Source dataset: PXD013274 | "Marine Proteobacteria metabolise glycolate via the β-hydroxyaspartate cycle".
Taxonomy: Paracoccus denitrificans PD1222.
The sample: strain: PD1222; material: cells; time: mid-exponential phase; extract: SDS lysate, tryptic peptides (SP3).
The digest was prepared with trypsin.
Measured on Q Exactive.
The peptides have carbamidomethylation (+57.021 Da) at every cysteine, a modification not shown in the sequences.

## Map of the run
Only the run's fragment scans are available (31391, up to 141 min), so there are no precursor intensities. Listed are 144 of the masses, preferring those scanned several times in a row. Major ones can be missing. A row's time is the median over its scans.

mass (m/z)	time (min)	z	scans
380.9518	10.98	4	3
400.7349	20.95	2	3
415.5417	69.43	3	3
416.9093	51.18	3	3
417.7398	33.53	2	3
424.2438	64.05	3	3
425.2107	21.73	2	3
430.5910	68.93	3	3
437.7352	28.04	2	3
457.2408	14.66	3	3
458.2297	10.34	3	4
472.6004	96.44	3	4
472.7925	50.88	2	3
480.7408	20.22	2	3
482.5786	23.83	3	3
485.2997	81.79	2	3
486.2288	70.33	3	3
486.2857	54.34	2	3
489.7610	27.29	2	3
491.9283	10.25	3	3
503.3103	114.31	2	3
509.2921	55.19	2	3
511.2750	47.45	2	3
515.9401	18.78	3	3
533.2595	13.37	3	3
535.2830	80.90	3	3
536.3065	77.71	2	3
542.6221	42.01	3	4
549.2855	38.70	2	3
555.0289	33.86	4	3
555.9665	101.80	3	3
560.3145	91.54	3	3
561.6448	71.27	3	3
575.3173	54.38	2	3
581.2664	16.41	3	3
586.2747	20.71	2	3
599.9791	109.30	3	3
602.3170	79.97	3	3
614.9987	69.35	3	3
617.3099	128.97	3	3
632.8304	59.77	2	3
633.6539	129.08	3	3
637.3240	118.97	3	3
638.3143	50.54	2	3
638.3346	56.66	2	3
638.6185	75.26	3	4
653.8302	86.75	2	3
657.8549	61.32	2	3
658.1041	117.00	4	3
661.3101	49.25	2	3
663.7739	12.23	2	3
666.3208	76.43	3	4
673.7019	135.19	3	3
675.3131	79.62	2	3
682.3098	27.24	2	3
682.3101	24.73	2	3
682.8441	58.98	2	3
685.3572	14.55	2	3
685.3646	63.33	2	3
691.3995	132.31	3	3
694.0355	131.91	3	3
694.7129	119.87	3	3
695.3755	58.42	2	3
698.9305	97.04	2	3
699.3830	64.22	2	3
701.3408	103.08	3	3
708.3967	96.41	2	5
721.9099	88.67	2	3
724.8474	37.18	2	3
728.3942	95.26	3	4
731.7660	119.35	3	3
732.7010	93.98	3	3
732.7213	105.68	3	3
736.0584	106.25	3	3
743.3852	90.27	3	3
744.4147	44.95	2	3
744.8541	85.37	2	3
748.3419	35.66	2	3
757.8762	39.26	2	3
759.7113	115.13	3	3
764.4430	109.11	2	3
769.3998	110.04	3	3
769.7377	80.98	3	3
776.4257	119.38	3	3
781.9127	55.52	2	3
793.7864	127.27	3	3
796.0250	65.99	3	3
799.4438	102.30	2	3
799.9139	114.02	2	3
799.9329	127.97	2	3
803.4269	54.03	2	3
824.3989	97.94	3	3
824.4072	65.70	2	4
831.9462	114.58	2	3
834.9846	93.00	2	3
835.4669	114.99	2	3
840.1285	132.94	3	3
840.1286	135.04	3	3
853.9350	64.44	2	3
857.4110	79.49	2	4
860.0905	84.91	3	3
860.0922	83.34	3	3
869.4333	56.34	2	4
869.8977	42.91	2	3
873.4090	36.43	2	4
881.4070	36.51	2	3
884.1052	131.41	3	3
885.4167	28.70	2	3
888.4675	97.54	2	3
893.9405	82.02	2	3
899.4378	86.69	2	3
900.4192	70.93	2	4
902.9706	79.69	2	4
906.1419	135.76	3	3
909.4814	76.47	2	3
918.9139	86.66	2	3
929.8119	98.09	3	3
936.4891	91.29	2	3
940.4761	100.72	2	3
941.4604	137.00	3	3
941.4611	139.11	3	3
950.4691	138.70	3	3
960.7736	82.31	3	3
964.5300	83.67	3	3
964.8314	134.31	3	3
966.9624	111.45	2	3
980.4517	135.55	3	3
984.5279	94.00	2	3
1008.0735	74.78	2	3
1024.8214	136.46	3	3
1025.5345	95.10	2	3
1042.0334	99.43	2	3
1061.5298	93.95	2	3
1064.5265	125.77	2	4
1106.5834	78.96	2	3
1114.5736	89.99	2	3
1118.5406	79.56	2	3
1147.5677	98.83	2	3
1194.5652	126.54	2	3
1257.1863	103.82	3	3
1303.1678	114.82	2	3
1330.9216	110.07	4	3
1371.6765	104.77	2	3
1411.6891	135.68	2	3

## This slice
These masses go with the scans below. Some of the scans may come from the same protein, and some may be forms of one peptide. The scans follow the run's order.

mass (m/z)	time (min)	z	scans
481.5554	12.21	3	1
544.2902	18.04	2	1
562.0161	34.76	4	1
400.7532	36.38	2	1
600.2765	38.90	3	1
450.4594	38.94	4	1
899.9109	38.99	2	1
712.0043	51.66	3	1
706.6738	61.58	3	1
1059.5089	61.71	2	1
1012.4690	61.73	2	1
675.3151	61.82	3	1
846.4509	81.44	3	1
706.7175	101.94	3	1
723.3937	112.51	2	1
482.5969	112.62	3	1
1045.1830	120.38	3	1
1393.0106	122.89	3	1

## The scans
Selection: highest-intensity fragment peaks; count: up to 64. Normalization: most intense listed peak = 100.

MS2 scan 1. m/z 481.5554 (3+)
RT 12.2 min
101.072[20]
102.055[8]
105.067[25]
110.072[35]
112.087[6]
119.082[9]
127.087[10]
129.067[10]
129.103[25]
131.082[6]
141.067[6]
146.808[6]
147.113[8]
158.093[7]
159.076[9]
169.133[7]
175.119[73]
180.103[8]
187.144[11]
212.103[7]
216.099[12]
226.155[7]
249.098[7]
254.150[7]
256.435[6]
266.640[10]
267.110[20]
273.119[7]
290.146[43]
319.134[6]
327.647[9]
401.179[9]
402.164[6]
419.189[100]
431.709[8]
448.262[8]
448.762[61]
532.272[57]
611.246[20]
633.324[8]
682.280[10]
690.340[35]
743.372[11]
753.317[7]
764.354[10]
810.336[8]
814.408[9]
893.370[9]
Peaks accounted for: y1 at 175.12, y2 at 290.15, y3 at 419.19, y4 at 532.27, y4^2+ at 266.64, y5 at 633.32, y6 at 690.34, b2 at 216.10, b5 at 611.25, b6 at 682.28, b7 at 753.32, b8 at 810.34, y1-NH3 at 158.09, y2-NH3 at 273.12, y3-H2O at 401.18, y3-NH3 at 402.16, y7-H2O at 743.37, y8-H2O at 814.41, b9-H2O at 893.37, internal-AG at 129.07, internal-GT-CO at 131.08, internal-GT-H2O at 141.07, internal-GT at 159.08, internal-EH-H2O at 249.10, internal-EH at 267.11, imm. Q at 101.07, imm. E at 102.06, imm. H at 110.07, imm. R-NH3 at 112.09
First choice: SQEHEAAGTIEDR
Estimated probability: 0.99

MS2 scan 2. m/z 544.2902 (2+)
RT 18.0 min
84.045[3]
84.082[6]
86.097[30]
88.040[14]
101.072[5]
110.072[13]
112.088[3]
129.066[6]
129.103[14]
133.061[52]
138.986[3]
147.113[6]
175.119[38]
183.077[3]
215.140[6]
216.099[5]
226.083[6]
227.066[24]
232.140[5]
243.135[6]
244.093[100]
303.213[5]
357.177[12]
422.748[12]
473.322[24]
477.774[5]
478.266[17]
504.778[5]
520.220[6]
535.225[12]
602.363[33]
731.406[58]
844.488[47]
Peaks accounted for: y1 at 175.12, y2 at 303.21, y4 at 473.32, y5 at 602.36, y6 at 731.41, y7 at 844.49, y7^2+ at 422.75, b2 at 244.09, b3 at 357.18, y8-H2O^2+ at 477.77, y8-NH3^2+ at 478.27, b2-H2O at 226.08, b2-NH3 at 227.07, a1 at 88.04, a2 at 216.10, internal-LE-CO at 215.14, internal-LE at 243.14, imm. E-H2O at 84.05, imm. K-NH3 at 84.08, imm. L/I at 86.10, imm. Q at 101.07, imm. R-NH3 at 112.09
First choice: DQLEEGIKR
Estimated probability: 0.99

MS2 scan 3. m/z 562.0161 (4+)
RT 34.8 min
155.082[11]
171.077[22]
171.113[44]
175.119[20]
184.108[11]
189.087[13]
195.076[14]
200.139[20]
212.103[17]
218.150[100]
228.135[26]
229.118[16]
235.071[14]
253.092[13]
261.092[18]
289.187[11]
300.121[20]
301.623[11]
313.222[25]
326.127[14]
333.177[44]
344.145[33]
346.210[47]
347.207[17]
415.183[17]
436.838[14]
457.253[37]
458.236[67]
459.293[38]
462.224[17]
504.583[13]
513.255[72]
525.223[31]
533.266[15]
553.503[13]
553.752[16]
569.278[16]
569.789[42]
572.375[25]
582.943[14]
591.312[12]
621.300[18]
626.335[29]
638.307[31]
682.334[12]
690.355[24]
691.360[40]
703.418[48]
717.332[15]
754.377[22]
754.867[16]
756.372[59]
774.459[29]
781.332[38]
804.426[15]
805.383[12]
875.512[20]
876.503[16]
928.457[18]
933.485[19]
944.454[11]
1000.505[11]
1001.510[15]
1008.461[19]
Peaks accounted for: y2 at 218.15, y3 at 289.19, y4 at 346.21, y5 at 459.29, y6 at 572.38, y7 at 703.42, y8 at 774.46, y9 at 875.51, y16^2+ at 805.38, y17^3+ at 582.94, b2 at 212.10, y2-H2O at 200.14, b2-NH3 at 195.08, a2 at 184.11
First choice: NPGVMHACGHDGHTAMLLGAAK
Estimated probability: 0.99

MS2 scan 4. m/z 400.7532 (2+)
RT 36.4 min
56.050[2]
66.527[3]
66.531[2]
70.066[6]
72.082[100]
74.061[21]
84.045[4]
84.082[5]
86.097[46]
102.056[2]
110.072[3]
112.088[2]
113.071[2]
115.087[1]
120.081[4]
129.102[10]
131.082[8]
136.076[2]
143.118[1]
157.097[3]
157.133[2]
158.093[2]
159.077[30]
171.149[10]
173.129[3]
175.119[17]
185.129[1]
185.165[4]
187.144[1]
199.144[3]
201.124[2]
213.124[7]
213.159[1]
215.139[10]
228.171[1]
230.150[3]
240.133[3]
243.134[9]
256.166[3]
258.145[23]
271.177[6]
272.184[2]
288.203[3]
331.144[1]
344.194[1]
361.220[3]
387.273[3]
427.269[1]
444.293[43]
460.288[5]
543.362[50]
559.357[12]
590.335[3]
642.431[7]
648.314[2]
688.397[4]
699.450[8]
Peaks accounted for: y1 at 175.12, y2 at 288.20, y3 at 387.27, y4 at 444.29, y5 at 543.36, y5^2+ at 272.18, y6 at 642.43, y7 at 699.45, b2 at 159.08, b3 at 258.15, y1-NH3 at 158.09, y2-NH3 at 271.18, y4-NH3 at 427.27, b3-H2O at 240.13, a1 at 74.06, a2 at 131.08, a3 at 230.15, internal-GV-CO at 129.10, internal-GV at 157.10, internal-VV-CO at 171.15, internal-VI-CO at 185.17, internal-VV at 199.14, internal-VI at 213.16, internal-GVV at 256.17, imm. V at 72.08, imm. L/I at 86.10, imm. R-NH3 at 112.09
First choice: TGVVGVIR
Estimated probability: 0.98
Further peaks fit a co-eluting peptide: LEVVSVR, 2+, precursor 401.25. Ions: b2 at 243.13, y3 at 361.22, y4 at 460.29, y5 at 559.36, y6 at 688.40

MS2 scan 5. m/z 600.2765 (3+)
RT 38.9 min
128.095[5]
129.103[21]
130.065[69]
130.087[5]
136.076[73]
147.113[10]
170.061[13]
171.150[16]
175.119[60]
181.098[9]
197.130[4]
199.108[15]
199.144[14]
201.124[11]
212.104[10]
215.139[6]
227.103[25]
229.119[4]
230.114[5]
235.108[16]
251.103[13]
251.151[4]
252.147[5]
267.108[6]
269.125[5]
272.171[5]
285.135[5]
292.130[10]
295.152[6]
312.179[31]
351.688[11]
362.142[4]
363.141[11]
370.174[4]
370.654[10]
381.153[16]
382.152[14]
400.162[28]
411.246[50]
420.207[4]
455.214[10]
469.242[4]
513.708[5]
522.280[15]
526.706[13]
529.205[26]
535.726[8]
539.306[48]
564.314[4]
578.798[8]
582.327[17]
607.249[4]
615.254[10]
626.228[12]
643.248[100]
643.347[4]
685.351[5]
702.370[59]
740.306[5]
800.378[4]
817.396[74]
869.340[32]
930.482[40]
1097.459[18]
Peaks accounted for: y1 at 175.12, y2 at 312.18, y3 at 411.25, y4 at 539.31, y5 at 702.37, y5^2+ at 351.69, y6 at 817.40, y7 at 930.48, y9^2+ at 578.80, b3 at 400.16, b4 at 529.21, b5 at 643.25, b6 at 740.31, b6^2+ at 370.65, b7 at 869.34, b9 at 1097.46, y2-NH3 at 295.15, y4-NH3 at 522.28, y6-NH3 at 800.38, b3-H2O at 382.15, b5-NH3 at 626.23, b6-NH3^2+ at 362.14, a2 at 235.11, a5 at 615.25, internal-PE-CO at 199.11, internal-LD-CO at 201.12, internal-NP at 212.10, internal-PE at 227.10, internal-LD at 229.12, internal-HE at 267.11, internal-FH at 285.14, internal-YQ at 292.13, internal-HEN-H2O at 363.14, internal-HEN at 381.15, internal-PELD at 455.21, imm. Y at 136.08
First choice: DFHENPELDYQVHR
Estimated probability: 0.99

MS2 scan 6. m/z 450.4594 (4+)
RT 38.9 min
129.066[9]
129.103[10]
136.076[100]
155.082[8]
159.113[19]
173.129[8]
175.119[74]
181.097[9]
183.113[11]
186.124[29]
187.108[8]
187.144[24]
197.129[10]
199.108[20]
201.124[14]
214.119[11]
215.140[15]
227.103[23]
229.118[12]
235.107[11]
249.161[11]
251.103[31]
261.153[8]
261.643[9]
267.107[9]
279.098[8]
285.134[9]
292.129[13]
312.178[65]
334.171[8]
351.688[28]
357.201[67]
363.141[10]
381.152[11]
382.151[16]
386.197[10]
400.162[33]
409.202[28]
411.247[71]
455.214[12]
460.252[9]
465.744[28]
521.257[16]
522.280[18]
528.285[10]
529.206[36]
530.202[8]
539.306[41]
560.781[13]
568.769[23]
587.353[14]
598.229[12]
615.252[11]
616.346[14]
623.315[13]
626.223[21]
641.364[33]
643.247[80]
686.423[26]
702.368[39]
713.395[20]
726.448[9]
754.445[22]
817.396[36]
Same neutral mass as scan 5, in a different charge state and at about the same time. Recurring here: that scan's b5, y1, y2, y3, y4, y5, y5^2+ and y6.
Peaks accounted for: y1 at 175.12, y2 at 312.18, y3 at 411.25, y4 at 539.31, y5 at 702.37, y5^2+ at 351.69, y6 at 817.40, y6^2+ at 409.20, y7^2+ at 465.74, y9^3+ at 386.20, b3 at 400.16, b4 at 529.21, b5 at 643.25, y4-NH3 at 522.28, y4-NH3^2+ at 261.64, y8-H2O^2+ at 521.26, b3-H2O at 382.15, b5-NH3 at 626.22, a2 at 235.11, a5 at 615.25, internal-PE-CO at 199.11, internal-LD-CO at 201.12, internal-PE at 227.10, internal-LD at 229.12, internal-DY-CO at 251.10, internal-HE at 267.11, internal-DY at 279.10, internal-FH at 285.13, internal-YQ at 292.13, internal-HEN-H2O at 363.14, internal-HEN at 381.15, internal-PELD at 455.21, imm. Y at 136.08
First choice: DFHENPELDYQVHR
Estimated probability: 0.99

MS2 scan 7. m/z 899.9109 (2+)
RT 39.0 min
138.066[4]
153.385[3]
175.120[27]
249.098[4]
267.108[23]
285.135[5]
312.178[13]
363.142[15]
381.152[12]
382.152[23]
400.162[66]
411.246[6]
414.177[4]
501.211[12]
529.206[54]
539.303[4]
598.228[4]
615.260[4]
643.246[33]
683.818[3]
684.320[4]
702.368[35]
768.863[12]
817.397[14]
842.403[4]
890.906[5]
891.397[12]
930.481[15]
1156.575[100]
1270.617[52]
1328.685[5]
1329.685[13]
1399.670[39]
The same neutral mass as scan 5, in a different charge state and at about the same time. Recurring here: scan 5's b5, y1, y2, y3, y4, y5, y6 and y7.
Peaks accounted for: y1 at 175.12, y2 at 312.18, y3 at 411.25, y4 at 539.30, y5 at 702.37, y6 at 817.40, y7 at 930.48, y9 at 1156.58, y10 at 1270.62, y11 at 1399.67, y12^2+ at 768.86, y13^2+ at 842.40, b3 at 400.16, b4 at 529.21, b5 at 643.25, b3-H2O at 382.15, a4 at 501.21, parent-H2O^2+ at 890.91, parent-NH3^2+ at 891.40, internal-HE-H2O at 249.10, internal-HE at 267.11, internal-FH at 285.14, internal-HEN-H2O at 363.14, internal-HEN at 381.15, internal-FHE at 414.18
First choice: DFHENPELDYQVHR
Estimated probability: 0.99

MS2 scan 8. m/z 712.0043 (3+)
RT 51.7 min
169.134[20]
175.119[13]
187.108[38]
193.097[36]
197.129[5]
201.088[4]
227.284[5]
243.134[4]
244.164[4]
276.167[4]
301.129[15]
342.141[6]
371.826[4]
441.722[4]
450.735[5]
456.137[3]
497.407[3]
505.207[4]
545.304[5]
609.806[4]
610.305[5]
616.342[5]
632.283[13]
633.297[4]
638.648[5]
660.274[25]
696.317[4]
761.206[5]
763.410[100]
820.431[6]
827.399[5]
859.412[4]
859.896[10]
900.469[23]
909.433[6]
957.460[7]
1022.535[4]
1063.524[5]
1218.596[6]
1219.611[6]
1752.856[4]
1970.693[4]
Peaks accounted for: y1 at 175.12, y5 at 545.30, y6 at 616.34, y7 at 763.41, y8 at 820.43, y12 at 1218.60, y12^2+ at 609.81, y16^2+ at 859.41, y18^2+ at 957.46, y18^3+ at 638.65, y16-CH4SO^2+ at 827.40, y17-CH4SO at 1752.86, a2 at 193.10, internal-PV-CO at 169.13, internal-PV at 197.13, internal-EA at 201.09, internal-PVTM[+15.9949]NH at 696.32, y12^2+ isotope at 610.31
First choice: GYPVTM[+15.9949]NHPEATGFAAEVAR
Estimated probability: 0.90

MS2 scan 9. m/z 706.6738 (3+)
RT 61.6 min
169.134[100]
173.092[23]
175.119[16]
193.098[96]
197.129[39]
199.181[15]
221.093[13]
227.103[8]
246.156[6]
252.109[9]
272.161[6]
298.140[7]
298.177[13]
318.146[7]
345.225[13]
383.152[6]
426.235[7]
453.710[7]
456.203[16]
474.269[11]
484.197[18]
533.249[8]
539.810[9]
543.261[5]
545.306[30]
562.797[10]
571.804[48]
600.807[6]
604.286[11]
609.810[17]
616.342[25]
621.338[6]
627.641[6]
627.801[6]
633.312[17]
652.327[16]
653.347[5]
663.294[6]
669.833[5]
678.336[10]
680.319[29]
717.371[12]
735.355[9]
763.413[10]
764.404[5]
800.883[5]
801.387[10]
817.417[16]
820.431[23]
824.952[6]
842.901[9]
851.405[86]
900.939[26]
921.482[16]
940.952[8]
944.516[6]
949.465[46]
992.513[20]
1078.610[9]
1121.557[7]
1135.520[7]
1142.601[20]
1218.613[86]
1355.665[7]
Relative to scan 8, the neutral mass is about 15.99 Da lighter. Shared peaks include that scan's y1, y5, y6, y7, y8, y12 and y12^2+. Moved by the same mass, divided by the ion's charge: that scan's y16^2+ to 851.41, y18^2+ to 949.47, y18^3+ to 633.31.
Peaks accounted for: y1 at 175.12, y2 at 246.16, y3 at 345.23, y4 at 474.27, y5 at 545.31, y6 at 616.34, y7 at 763.41, y8 at 820.43, y9 at 921.48, y10 at 992.51, y11 at 1121.56, y12 at 1218.61, y12^2+ at 609.81, y13 at 1355.67, y13^2+ at 678.34, y14^2+ at 735.36, y15^2+ at 800.88, y16^2+ at 851.41, y17^2+ at 900.94, y18^2+ at 949.47, y18^3+ at 633.31, b2 at 221.09, b3 at 318.15, y12-H2O^2+ at 600.81, y13-NH3^2+ at 669.83, y16-NH3^2+ at 842.90, y18-NH3^2+ at 940.95, a2 at 193.10, internal-PV-CO at 169.13, internal-PV at 197.13, internal-PE at 227.10, internal-NH at 252.11, internal-PEA at 298.14, internal-PVT at 298.18, internal-MNH at 383.15, internal-TMNH at 484.20, internal-PVTMN at 543.26, internal-PVTMNH at 680.32, y15^2+ isotope at 801.39
First choice: GYPVTMNHPEATGFAAEVAR
Estimated probability: 0.99
Further peaks fit a co-eluting peptide: TAVPGTGIIAGGPM[+15.9949]R, 2+, precursor 707.38. Ions: b2 at 173.09, b3 at 272.16, b5 at 426.24, y5 at 533.25, y6 at 604.29, y7 at 717.37, y12 at 1142.60

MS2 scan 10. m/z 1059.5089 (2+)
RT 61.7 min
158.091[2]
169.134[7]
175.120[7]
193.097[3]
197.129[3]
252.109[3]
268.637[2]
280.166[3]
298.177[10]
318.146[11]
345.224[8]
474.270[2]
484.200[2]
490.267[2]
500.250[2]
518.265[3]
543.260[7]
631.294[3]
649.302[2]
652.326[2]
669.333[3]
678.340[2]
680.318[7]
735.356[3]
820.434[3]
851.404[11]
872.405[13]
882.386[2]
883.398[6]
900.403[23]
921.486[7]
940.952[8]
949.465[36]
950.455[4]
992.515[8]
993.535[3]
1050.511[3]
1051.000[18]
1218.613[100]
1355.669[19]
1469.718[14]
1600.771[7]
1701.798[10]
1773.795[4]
Same neutral mass as scan 9, in a different charge state and at about the same time. The peaks in common include scan 9's y9, y10, y12, y13, y13^2+, y14^2+, y16^2+ and y18^2+.
Peaks accounted for: y1 at 175.12, y3 at 345.22, y4 at 474.27, y8 at 820.43, y9 at 921.49, y10 at 992.52, y12 at 1218.61, y13 at 1355.67, y13^2+ at 678.34, y14 at 1469.72, y14^2+ at 735.36, y15 at 1600.77, y16 at 1701.80, y16^2+ at 851.40, y18^2+ at 949.47, b3 at 318.15, b5 at 518.27, b6 at 649.30, b8 at 900.40, b17 at 1773.80, y1-NH3 at 158.09, y13-H2O^2+ at 669.33, y18-NH3^2+ at 940.95, b5-H2O at 500.25, b6-H2O at 631.29, b8-H2O at 882.39, a2 at 193.10, a5 at 490.27, a8 at 872.41, parent-H2O^2+ at 1050.51, parent-NH3^2+ at 1051.00, internal-PV-CO at 169.13, internal-PV at 197.13, internal-NH at 252.11, internal-PVT-H2O at 280.17, internal-PVT at 298.18, internal-TMNH at 484.20, internal-PVTMN at 543.26, internal-PVTMNH at 680.32
First choice: GYPVTMNHPEATGFAAEVAR
Estimated probability: 0.99

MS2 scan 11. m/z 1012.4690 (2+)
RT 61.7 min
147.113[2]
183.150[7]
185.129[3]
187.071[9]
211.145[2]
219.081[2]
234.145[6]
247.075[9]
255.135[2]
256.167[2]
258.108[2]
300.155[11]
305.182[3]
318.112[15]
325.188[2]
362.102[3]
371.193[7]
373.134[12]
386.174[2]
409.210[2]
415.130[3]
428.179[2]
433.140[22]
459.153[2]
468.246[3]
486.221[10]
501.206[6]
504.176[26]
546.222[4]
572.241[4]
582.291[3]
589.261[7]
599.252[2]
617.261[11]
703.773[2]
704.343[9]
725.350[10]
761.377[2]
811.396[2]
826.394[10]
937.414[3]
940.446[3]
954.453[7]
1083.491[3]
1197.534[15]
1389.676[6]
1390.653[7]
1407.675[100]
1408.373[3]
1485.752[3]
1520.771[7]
Peaks accounted for: y1 at 147.11, y2 at 234.15, y3 at 305.18, y4 at 468.25, y7 at 725.35, y8 at 826.39, y9 at 954.45, y10 at 1083.49, y11 at 1197.53, y13 at 1407.68, y13^2+ at 704.34, y14 at 1520.77, b2 at 187.07, b3 at 318.11, b4 at 433.14, b5 at 504.18, b6 at 617.26, y13-H2O at 1389.68, y13-NH3 at 1390.65, b4-H2O at 415.13, b6-H2O at 599.25, internal-LP-CO at 183.15, internal-AL at 185.13, internal-LP at 211.15, internal-DM-CO at 219.08, internal-DM at 247.08, internal-EQ at 258.11, internal-DAL at 300.16, internal-PIN at 325.19, internal-DMD at 362.10, internal-PINEQ at 582.29
First choice: ADMDALPINEQTGAEYASK
Estimated probability: 0.99

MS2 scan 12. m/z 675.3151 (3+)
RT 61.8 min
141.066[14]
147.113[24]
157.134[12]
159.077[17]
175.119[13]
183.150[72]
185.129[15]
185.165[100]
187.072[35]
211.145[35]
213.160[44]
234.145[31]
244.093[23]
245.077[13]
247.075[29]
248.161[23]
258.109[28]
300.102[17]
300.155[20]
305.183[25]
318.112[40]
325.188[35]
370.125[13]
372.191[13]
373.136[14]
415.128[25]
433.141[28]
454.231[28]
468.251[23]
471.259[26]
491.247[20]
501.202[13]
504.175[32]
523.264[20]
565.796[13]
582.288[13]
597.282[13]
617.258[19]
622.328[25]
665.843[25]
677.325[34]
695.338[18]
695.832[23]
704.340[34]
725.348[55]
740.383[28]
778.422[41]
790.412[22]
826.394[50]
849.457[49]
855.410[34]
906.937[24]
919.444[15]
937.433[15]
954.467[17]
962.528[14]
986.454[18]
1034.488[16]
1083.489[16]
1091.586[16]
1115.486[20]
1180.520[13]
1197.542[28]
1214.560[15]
The same neutral mass as scan 11, in a different charge state and at about the same time. The peaks in common include scan 11's y3, y4, y7, y8, y9, y10, y11 and y13^2+.
Peaks accounted for: y1 at 147.11, y2 at 234.15, y3 at 305.18, y4 at 468.25, y5 at 597.28, y7 at 725.35, y8 at 826.39, y9 at 954.47, y10 at 1083.49, y11 at 1197.54, y13^2+ at 704.34, y17^2+ at 919.44, b2 at 187.07, b3 at 318.11, b4 at 433.14, b5 at 504.18, b6 at 617.26, y9-NH3 at 937.43, y13-H2O^2+ at 695.34, y13-NH3^2+ at 695.83, b3-H2O at 300.10, b4-H2O at 415.13, b11-H2O at 1180.52, a2 at 159.08, internal-GAE at 258.11, internal-DAL at 300.16, internal-PIN at 325.19, internal-PINE at 454.23, internal-PINEQ at 582.29
First choice: ADMDALPINEQTGAEYASK
Estimated probability: 0.99

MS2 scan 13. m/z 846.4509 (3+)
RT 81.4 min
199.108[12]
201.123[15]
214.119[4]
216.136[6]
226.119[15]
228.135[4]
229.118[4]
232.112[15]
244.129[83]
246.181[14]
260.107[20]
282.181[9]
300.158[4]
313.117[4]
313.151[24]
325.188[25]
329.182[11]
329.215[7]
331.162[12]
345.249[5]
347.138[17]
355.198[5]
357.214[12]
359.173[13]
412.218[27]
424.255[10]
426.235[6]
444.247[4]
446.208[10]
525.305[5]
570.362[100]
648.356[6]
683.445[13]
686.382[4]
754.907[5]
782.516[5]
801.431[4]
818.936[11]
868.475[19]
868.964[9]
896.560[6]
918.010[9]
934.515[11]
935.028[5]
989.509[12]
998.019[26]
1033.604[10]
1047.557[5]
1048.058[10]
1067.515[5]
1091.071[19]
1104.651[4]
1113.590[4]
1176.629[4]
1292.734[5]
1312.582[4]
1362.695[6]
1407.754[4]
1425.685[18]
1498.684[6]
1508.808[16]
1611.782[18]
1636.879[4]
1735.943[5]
Peaks accounted for: y2 at 246.18, y3 at 345.25, y5 at 570.36, y6 at 683.45, y7 at 782.52, y8 at 896.56, y9 at 1033.60, y10 at 1104.65, y12 at 1292.73, y13 at 1407.75, y14 at 1508.81, y14^2+ at 754.91, y15 at 1636.88, y15^2+ at 818.94, y16 at 1735.94, y16^2+ at 868.48, y17^2+ at 918.01, y18^2+ at 998.02, y19^2+ at 1047.56, y20^2+ at 1091.07, b3 at 244.13, b4 at 357.21, b5 at 444.25, y18-NH3^2+ at 989.51, b3-H2O at 226.12, b5-H2O at 426.24, b6-H2O at 525.31, a3 at 216.14, internal-IS at 201.12, internal-NV at 214.12, internal-VQ at 228.14, internal-VC-CO at 232.11, internal-VC at 260.11, internal-PQV at 325.19, internal-VQT at 329.18, internal-SVC at 347.14, internal-VCV at 359.17, internal-NVIP at 424.26, internal-SVCV at 446.21, y19^2+ isotope at 1048.06
First choice: SGVISVCVVQTDSTAHNVIPQVVK
Estimated probability: 0.99

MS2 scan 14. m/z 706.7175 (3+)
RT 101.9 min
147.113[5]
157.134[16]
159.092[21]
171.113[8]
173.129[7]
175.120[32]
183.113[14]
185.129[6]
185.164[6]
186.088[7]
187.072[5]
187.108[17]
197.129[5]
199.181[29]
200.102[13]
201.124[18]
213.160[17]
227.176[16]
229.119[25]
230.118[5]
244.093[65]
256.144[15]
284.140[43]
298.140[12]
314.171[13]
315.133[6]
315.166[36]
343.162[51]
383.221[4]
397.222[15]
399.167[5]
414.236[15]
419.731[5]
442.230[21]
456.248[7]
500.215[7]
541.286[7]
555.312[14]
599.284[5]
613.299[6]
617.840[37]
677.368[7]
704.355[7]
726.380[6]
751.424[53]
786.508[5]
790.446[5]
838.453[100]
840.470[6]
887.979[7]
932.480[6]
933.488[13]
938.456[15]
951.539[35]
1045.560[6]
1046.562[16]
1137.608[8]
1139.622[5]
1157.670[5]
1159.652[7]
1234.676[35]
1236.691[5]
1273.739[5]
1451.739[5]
Peaks accounted for: y1 at 175.12, y5 at 541.29, y7 at 751.42, y8 at 838.45, y8^2+ at 419.73, y9 at 951.54, y11 at 1234.68, y11^2+ at 617.84, b3 at 244.09, b4 at 343.16, b5 at 442.23, b6 at 555.31, a4 at 315.17, a5 at 414.24, internal-IS-CO at 173.13, internal-IS-H2O at 183.11, internal-VL-CO at 185.16, internal-AD at 187.07, internal-LI-CO at 199.18, internal-IS at 201.12, internal-VL at 213.16, internal-LI at 227.18, internal-PW-CO at 256.14, internal-PW at 284.14, internal-DVV at 314.17, internal-PWI at 397.22, internal-DPW at 399.17, internal-TDPW at 500.22, imm. W at 159.09
First choice: GADVVLITDPWISPISAHAR
Estimated probability: 0.99

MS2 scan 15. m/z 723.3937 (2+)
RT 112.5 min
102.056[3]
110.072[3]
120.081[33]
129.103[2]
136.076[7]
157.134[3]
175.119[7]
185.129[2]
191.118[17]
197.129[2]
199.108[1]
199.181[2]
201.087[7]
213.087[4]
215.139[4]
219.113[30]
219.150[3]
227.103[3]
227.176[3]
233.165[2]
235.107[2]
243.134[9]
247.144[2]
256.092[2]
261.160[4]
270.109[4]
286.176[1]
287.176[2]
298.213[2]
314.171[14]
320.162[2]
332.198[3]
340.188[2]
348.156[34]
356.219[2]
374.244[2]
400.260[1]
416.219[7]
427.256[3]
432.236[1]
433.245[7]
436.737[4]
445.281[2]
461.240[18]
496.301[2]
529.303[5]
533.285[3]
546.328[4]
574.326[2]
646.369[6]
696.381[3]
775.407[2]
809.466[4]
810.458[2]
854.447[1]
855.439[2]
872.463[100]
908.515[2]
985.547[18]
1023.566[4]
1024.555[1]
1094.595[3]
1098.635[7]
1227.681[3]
Peaks accounted for: y1 at 175.12, y3 at 432.24, y4 at 533.29, y5 at 646.37, y6 at 775.41, y7 at 872.46, y7^2+ at 436.74, y8 at 985.55, y9 at 1098.64, y10 at 1227.68, b2 at 219.11, b3 at 348.16, b4 at 461.24, b5 at 574.33, y7-H2O at 854.45, y7-NH3 at 855.44, a2 at 191.12, a3 at 320.16, a4 at 433.25, a5 at 546.33, internal-IT-H2O at 197.13, internal-PE-CO at 199.11, internal-LL-CO at 199.18, internal-AE at 201.09, internal-IT at 215.14, internal-PE at 227.10, internal-LL at 227.18, internal-EL at 243.13, internal-ITA at 286.18, internal-AEL at 314.17, internal-LPE at 340.19, internal-ELL at 356.22, internal-AELL at 427.26, imm. E at 102.06, imm. F at 120.08
First choice: FAELLPEITAWR
Estimated probability: 0.99

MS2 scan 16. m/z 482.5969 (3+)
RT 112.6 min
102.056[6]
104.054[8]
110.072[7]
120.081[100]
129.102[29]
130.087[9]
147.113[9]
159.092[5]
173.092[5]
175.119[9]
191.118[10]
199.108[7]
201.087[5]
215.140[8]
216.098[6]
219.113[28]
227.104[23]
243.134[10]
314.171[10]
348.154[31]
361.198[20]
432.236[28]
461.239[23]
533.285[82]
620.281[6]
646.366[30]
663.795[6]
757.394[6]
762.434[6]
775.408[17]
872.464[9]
The same neutral mass as scan 15, in a different charge state and at about the same time. The peaks in common include that scan's b3, b4, y1, y3, y4, y5, y6 and y7.
Peaks accounted for: y1 at 175.12, y2 at 361.20, y3 at 432.24, y4 at 533.29, y5 at 646.37, y6 at 775.41, y7 at 872.46, b2 at 219.11, b3 at 348.15, b4 at 461.24, y6-H2O at 757.39, a2 at 191.12, internal-TA at 173.09, internal-PE-CO at 199.11, internal-AE at 201.09, internal-IT at 215.14, internal-PE at 227.10, internal-EL at 243.13, internal-AEL at 314.17, imm. E at 102.06, imm. F at 120.08, imm. W at 159.09
First choice: FAELLPEITAWR
Estimated probability: 0.99

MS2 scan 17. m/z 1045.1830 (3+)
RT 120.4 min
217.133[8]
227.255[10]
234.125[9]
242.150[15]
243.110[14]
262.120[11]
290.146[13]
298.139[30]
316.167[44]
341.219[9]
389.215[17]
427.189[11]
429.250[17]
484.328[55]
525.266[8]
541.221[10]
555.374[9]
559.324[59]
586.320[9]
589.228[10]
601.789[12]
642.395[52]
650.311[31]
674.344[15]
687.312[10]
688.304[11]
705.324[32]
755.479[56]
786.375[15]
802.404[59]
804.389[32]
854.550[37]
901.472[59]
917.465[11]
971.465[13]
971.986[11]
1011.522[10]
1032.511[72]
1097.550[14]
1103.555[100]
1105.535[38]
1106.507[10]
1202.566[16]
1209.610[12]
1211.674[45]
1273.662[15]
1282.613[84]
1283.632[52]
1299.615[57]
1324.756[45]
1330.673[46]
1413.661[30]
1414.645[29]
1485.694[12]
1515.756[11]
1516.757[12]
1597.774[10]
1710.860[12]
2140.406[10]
Peaks accounted for: y2 at 290.15, y3 at 389.22, y5 at 559.32, y6 at 674.34, y7 at 802.40, y8 at 901.47, y9 at 1032.51, y10 at 1103.56, y12 at 1273.66, y13 at 1330.67, y16 at 1515.76, y20^2+ at 971.47, b2 at 262.12, b7 at 705.32, b8 at 804.39, b9 at 917.47, b6-NH3 at 589.23, b7-H2O at 687.31, b7-NH3 at 688.30, b8-H2O at 786.38, a2 at 234.13, internal-GLA at 242.15, internal-GGAG at 243.11, internal-PAE at 298.14, internal-LAM at 316.17, internal-PAEEGG at 541.22, y16 isotope at 1516.76
First choice: NFDGTAVVIFQPAEEGGAGGLAMVQDGLVDR
Estimated probability: 0.99
Further peaks fit a co-eluting peptide: RFGAYTSSNIGQPFAIVLDNQVISAPVIR, 3+, precursor 1045.23. Ions: y6 at 642.40, y7 at 755.48, y8 at 854.55, y11 at 1211.67, b12 at 1282.61, y12 at 1324.76, b15 at 1597.77, b16 at 1710.86

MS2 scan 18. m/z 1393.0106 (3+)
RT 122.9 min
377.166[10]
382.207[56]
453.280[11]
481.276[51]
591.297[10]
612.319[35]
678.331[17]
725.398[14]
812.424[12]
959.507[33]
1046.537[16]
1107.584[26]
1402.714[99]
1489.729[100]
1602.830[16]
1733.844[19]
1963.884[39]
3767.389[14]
Peaks accounted for: y7^2+ at 382.21, y13^2+ at 678.33
First choice: RVATHTAAAFGAAAEVTYDRGYPVTMNHPEATGFAAEVAR
Estimated probability: 0.60
Not ruled out: GVMGGMCSGETIASLEQVGVPQGVVMISPSATSPALSTIDDK (confidence 0.15)
The evidence is split between these peptides.

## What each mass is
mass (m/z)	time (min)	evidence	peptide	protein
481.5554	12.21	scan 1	SQEHEAAGTIEDR	Transcriptional regulator, RpiR family (A1BAR1)
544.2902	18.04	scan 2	DQLEEGIKR	Amidohydrolase (A1AZM8)
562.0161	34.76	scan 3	NPGVMHACGHDGHTAMLLGAAK	Amidohydrolase (A1AZM8)
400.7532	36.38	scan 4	TGVVGVIR	Amidohydrolase (A1AZM8)
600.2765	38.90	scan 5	DFHENPELDYQVHR	Amidohydrolase (A1AZM8)
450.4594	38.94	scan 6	DFHENPELDYQVHR	Amidohydrolase (A1AZM8)
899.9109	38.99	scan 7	DFHENPELDYQVHR	Amidohydrolase (A1AZM8)
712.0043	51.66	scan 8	GYPVTM[+15.9949]NHPEATGFAAEVAR	Amidohydrolase (A1AZM8)
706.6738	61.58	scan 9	GYPVTMNHPEATGFAAEVAR	Amidohydrolase (A1AZM8)
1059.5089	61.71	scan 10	GYPVTMNHPEATGFAAEVAR	Amidohydrolase (A1AZM8)
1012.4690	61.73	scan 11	ADMDALPINEQTGAEYASK	Amidohydrolase (A1AZM8)
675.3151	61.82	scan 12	ADMDALPINEQTGAEYASK	Amidohydrolase (A1AZM8)
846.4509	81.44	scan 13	SGVISVCVVQTDSTAHNVIPQVVK	Amidohydrolase (A1AZM8)
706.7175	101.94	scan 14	GADVVLITDPWISPISAHAR	Transcriptional regulator, RpiR family (A1BAR1)
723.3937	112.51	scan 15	FAELLPEITAWR	Amidohydrolase (A1AZM8)
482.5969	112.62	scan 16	FAELLPEITAWR	Amidohydrolase (A1AZM8)
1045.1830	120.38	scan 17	NFDGTAVVIFQPAEEGGAGGLAMVQDGLVDR	Amidohydrolase (A1AZM8)
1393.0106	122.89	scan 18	RVATHTAAAFGAAAEVTYDRGYPVTMNHPEATGFAAEVAR (uncertain)	Amidohydrolase (A1AZM8), if the peptide is right

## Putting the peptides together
- Scans 1 and 14: 2 peptides of Transcriptional regulator, RpiR family (Pden_4542, A1BAR1). These scans cover residues 2-14 and 215-234 of its 294 residues.
- Scans 2, 3, 4, 5, 6, 7, 8, 9, 10, 11, 12, 13, 15, 16 and 17: 9 peptides of Amidohydrolase (Pden_0610, A1AZM8). These scans cover residues 7-18, 20-33, 57-64, 78-118, 125-155, 233-256, 270-278 and 298-317 of its 389 residues. Scan 18 may belong here too.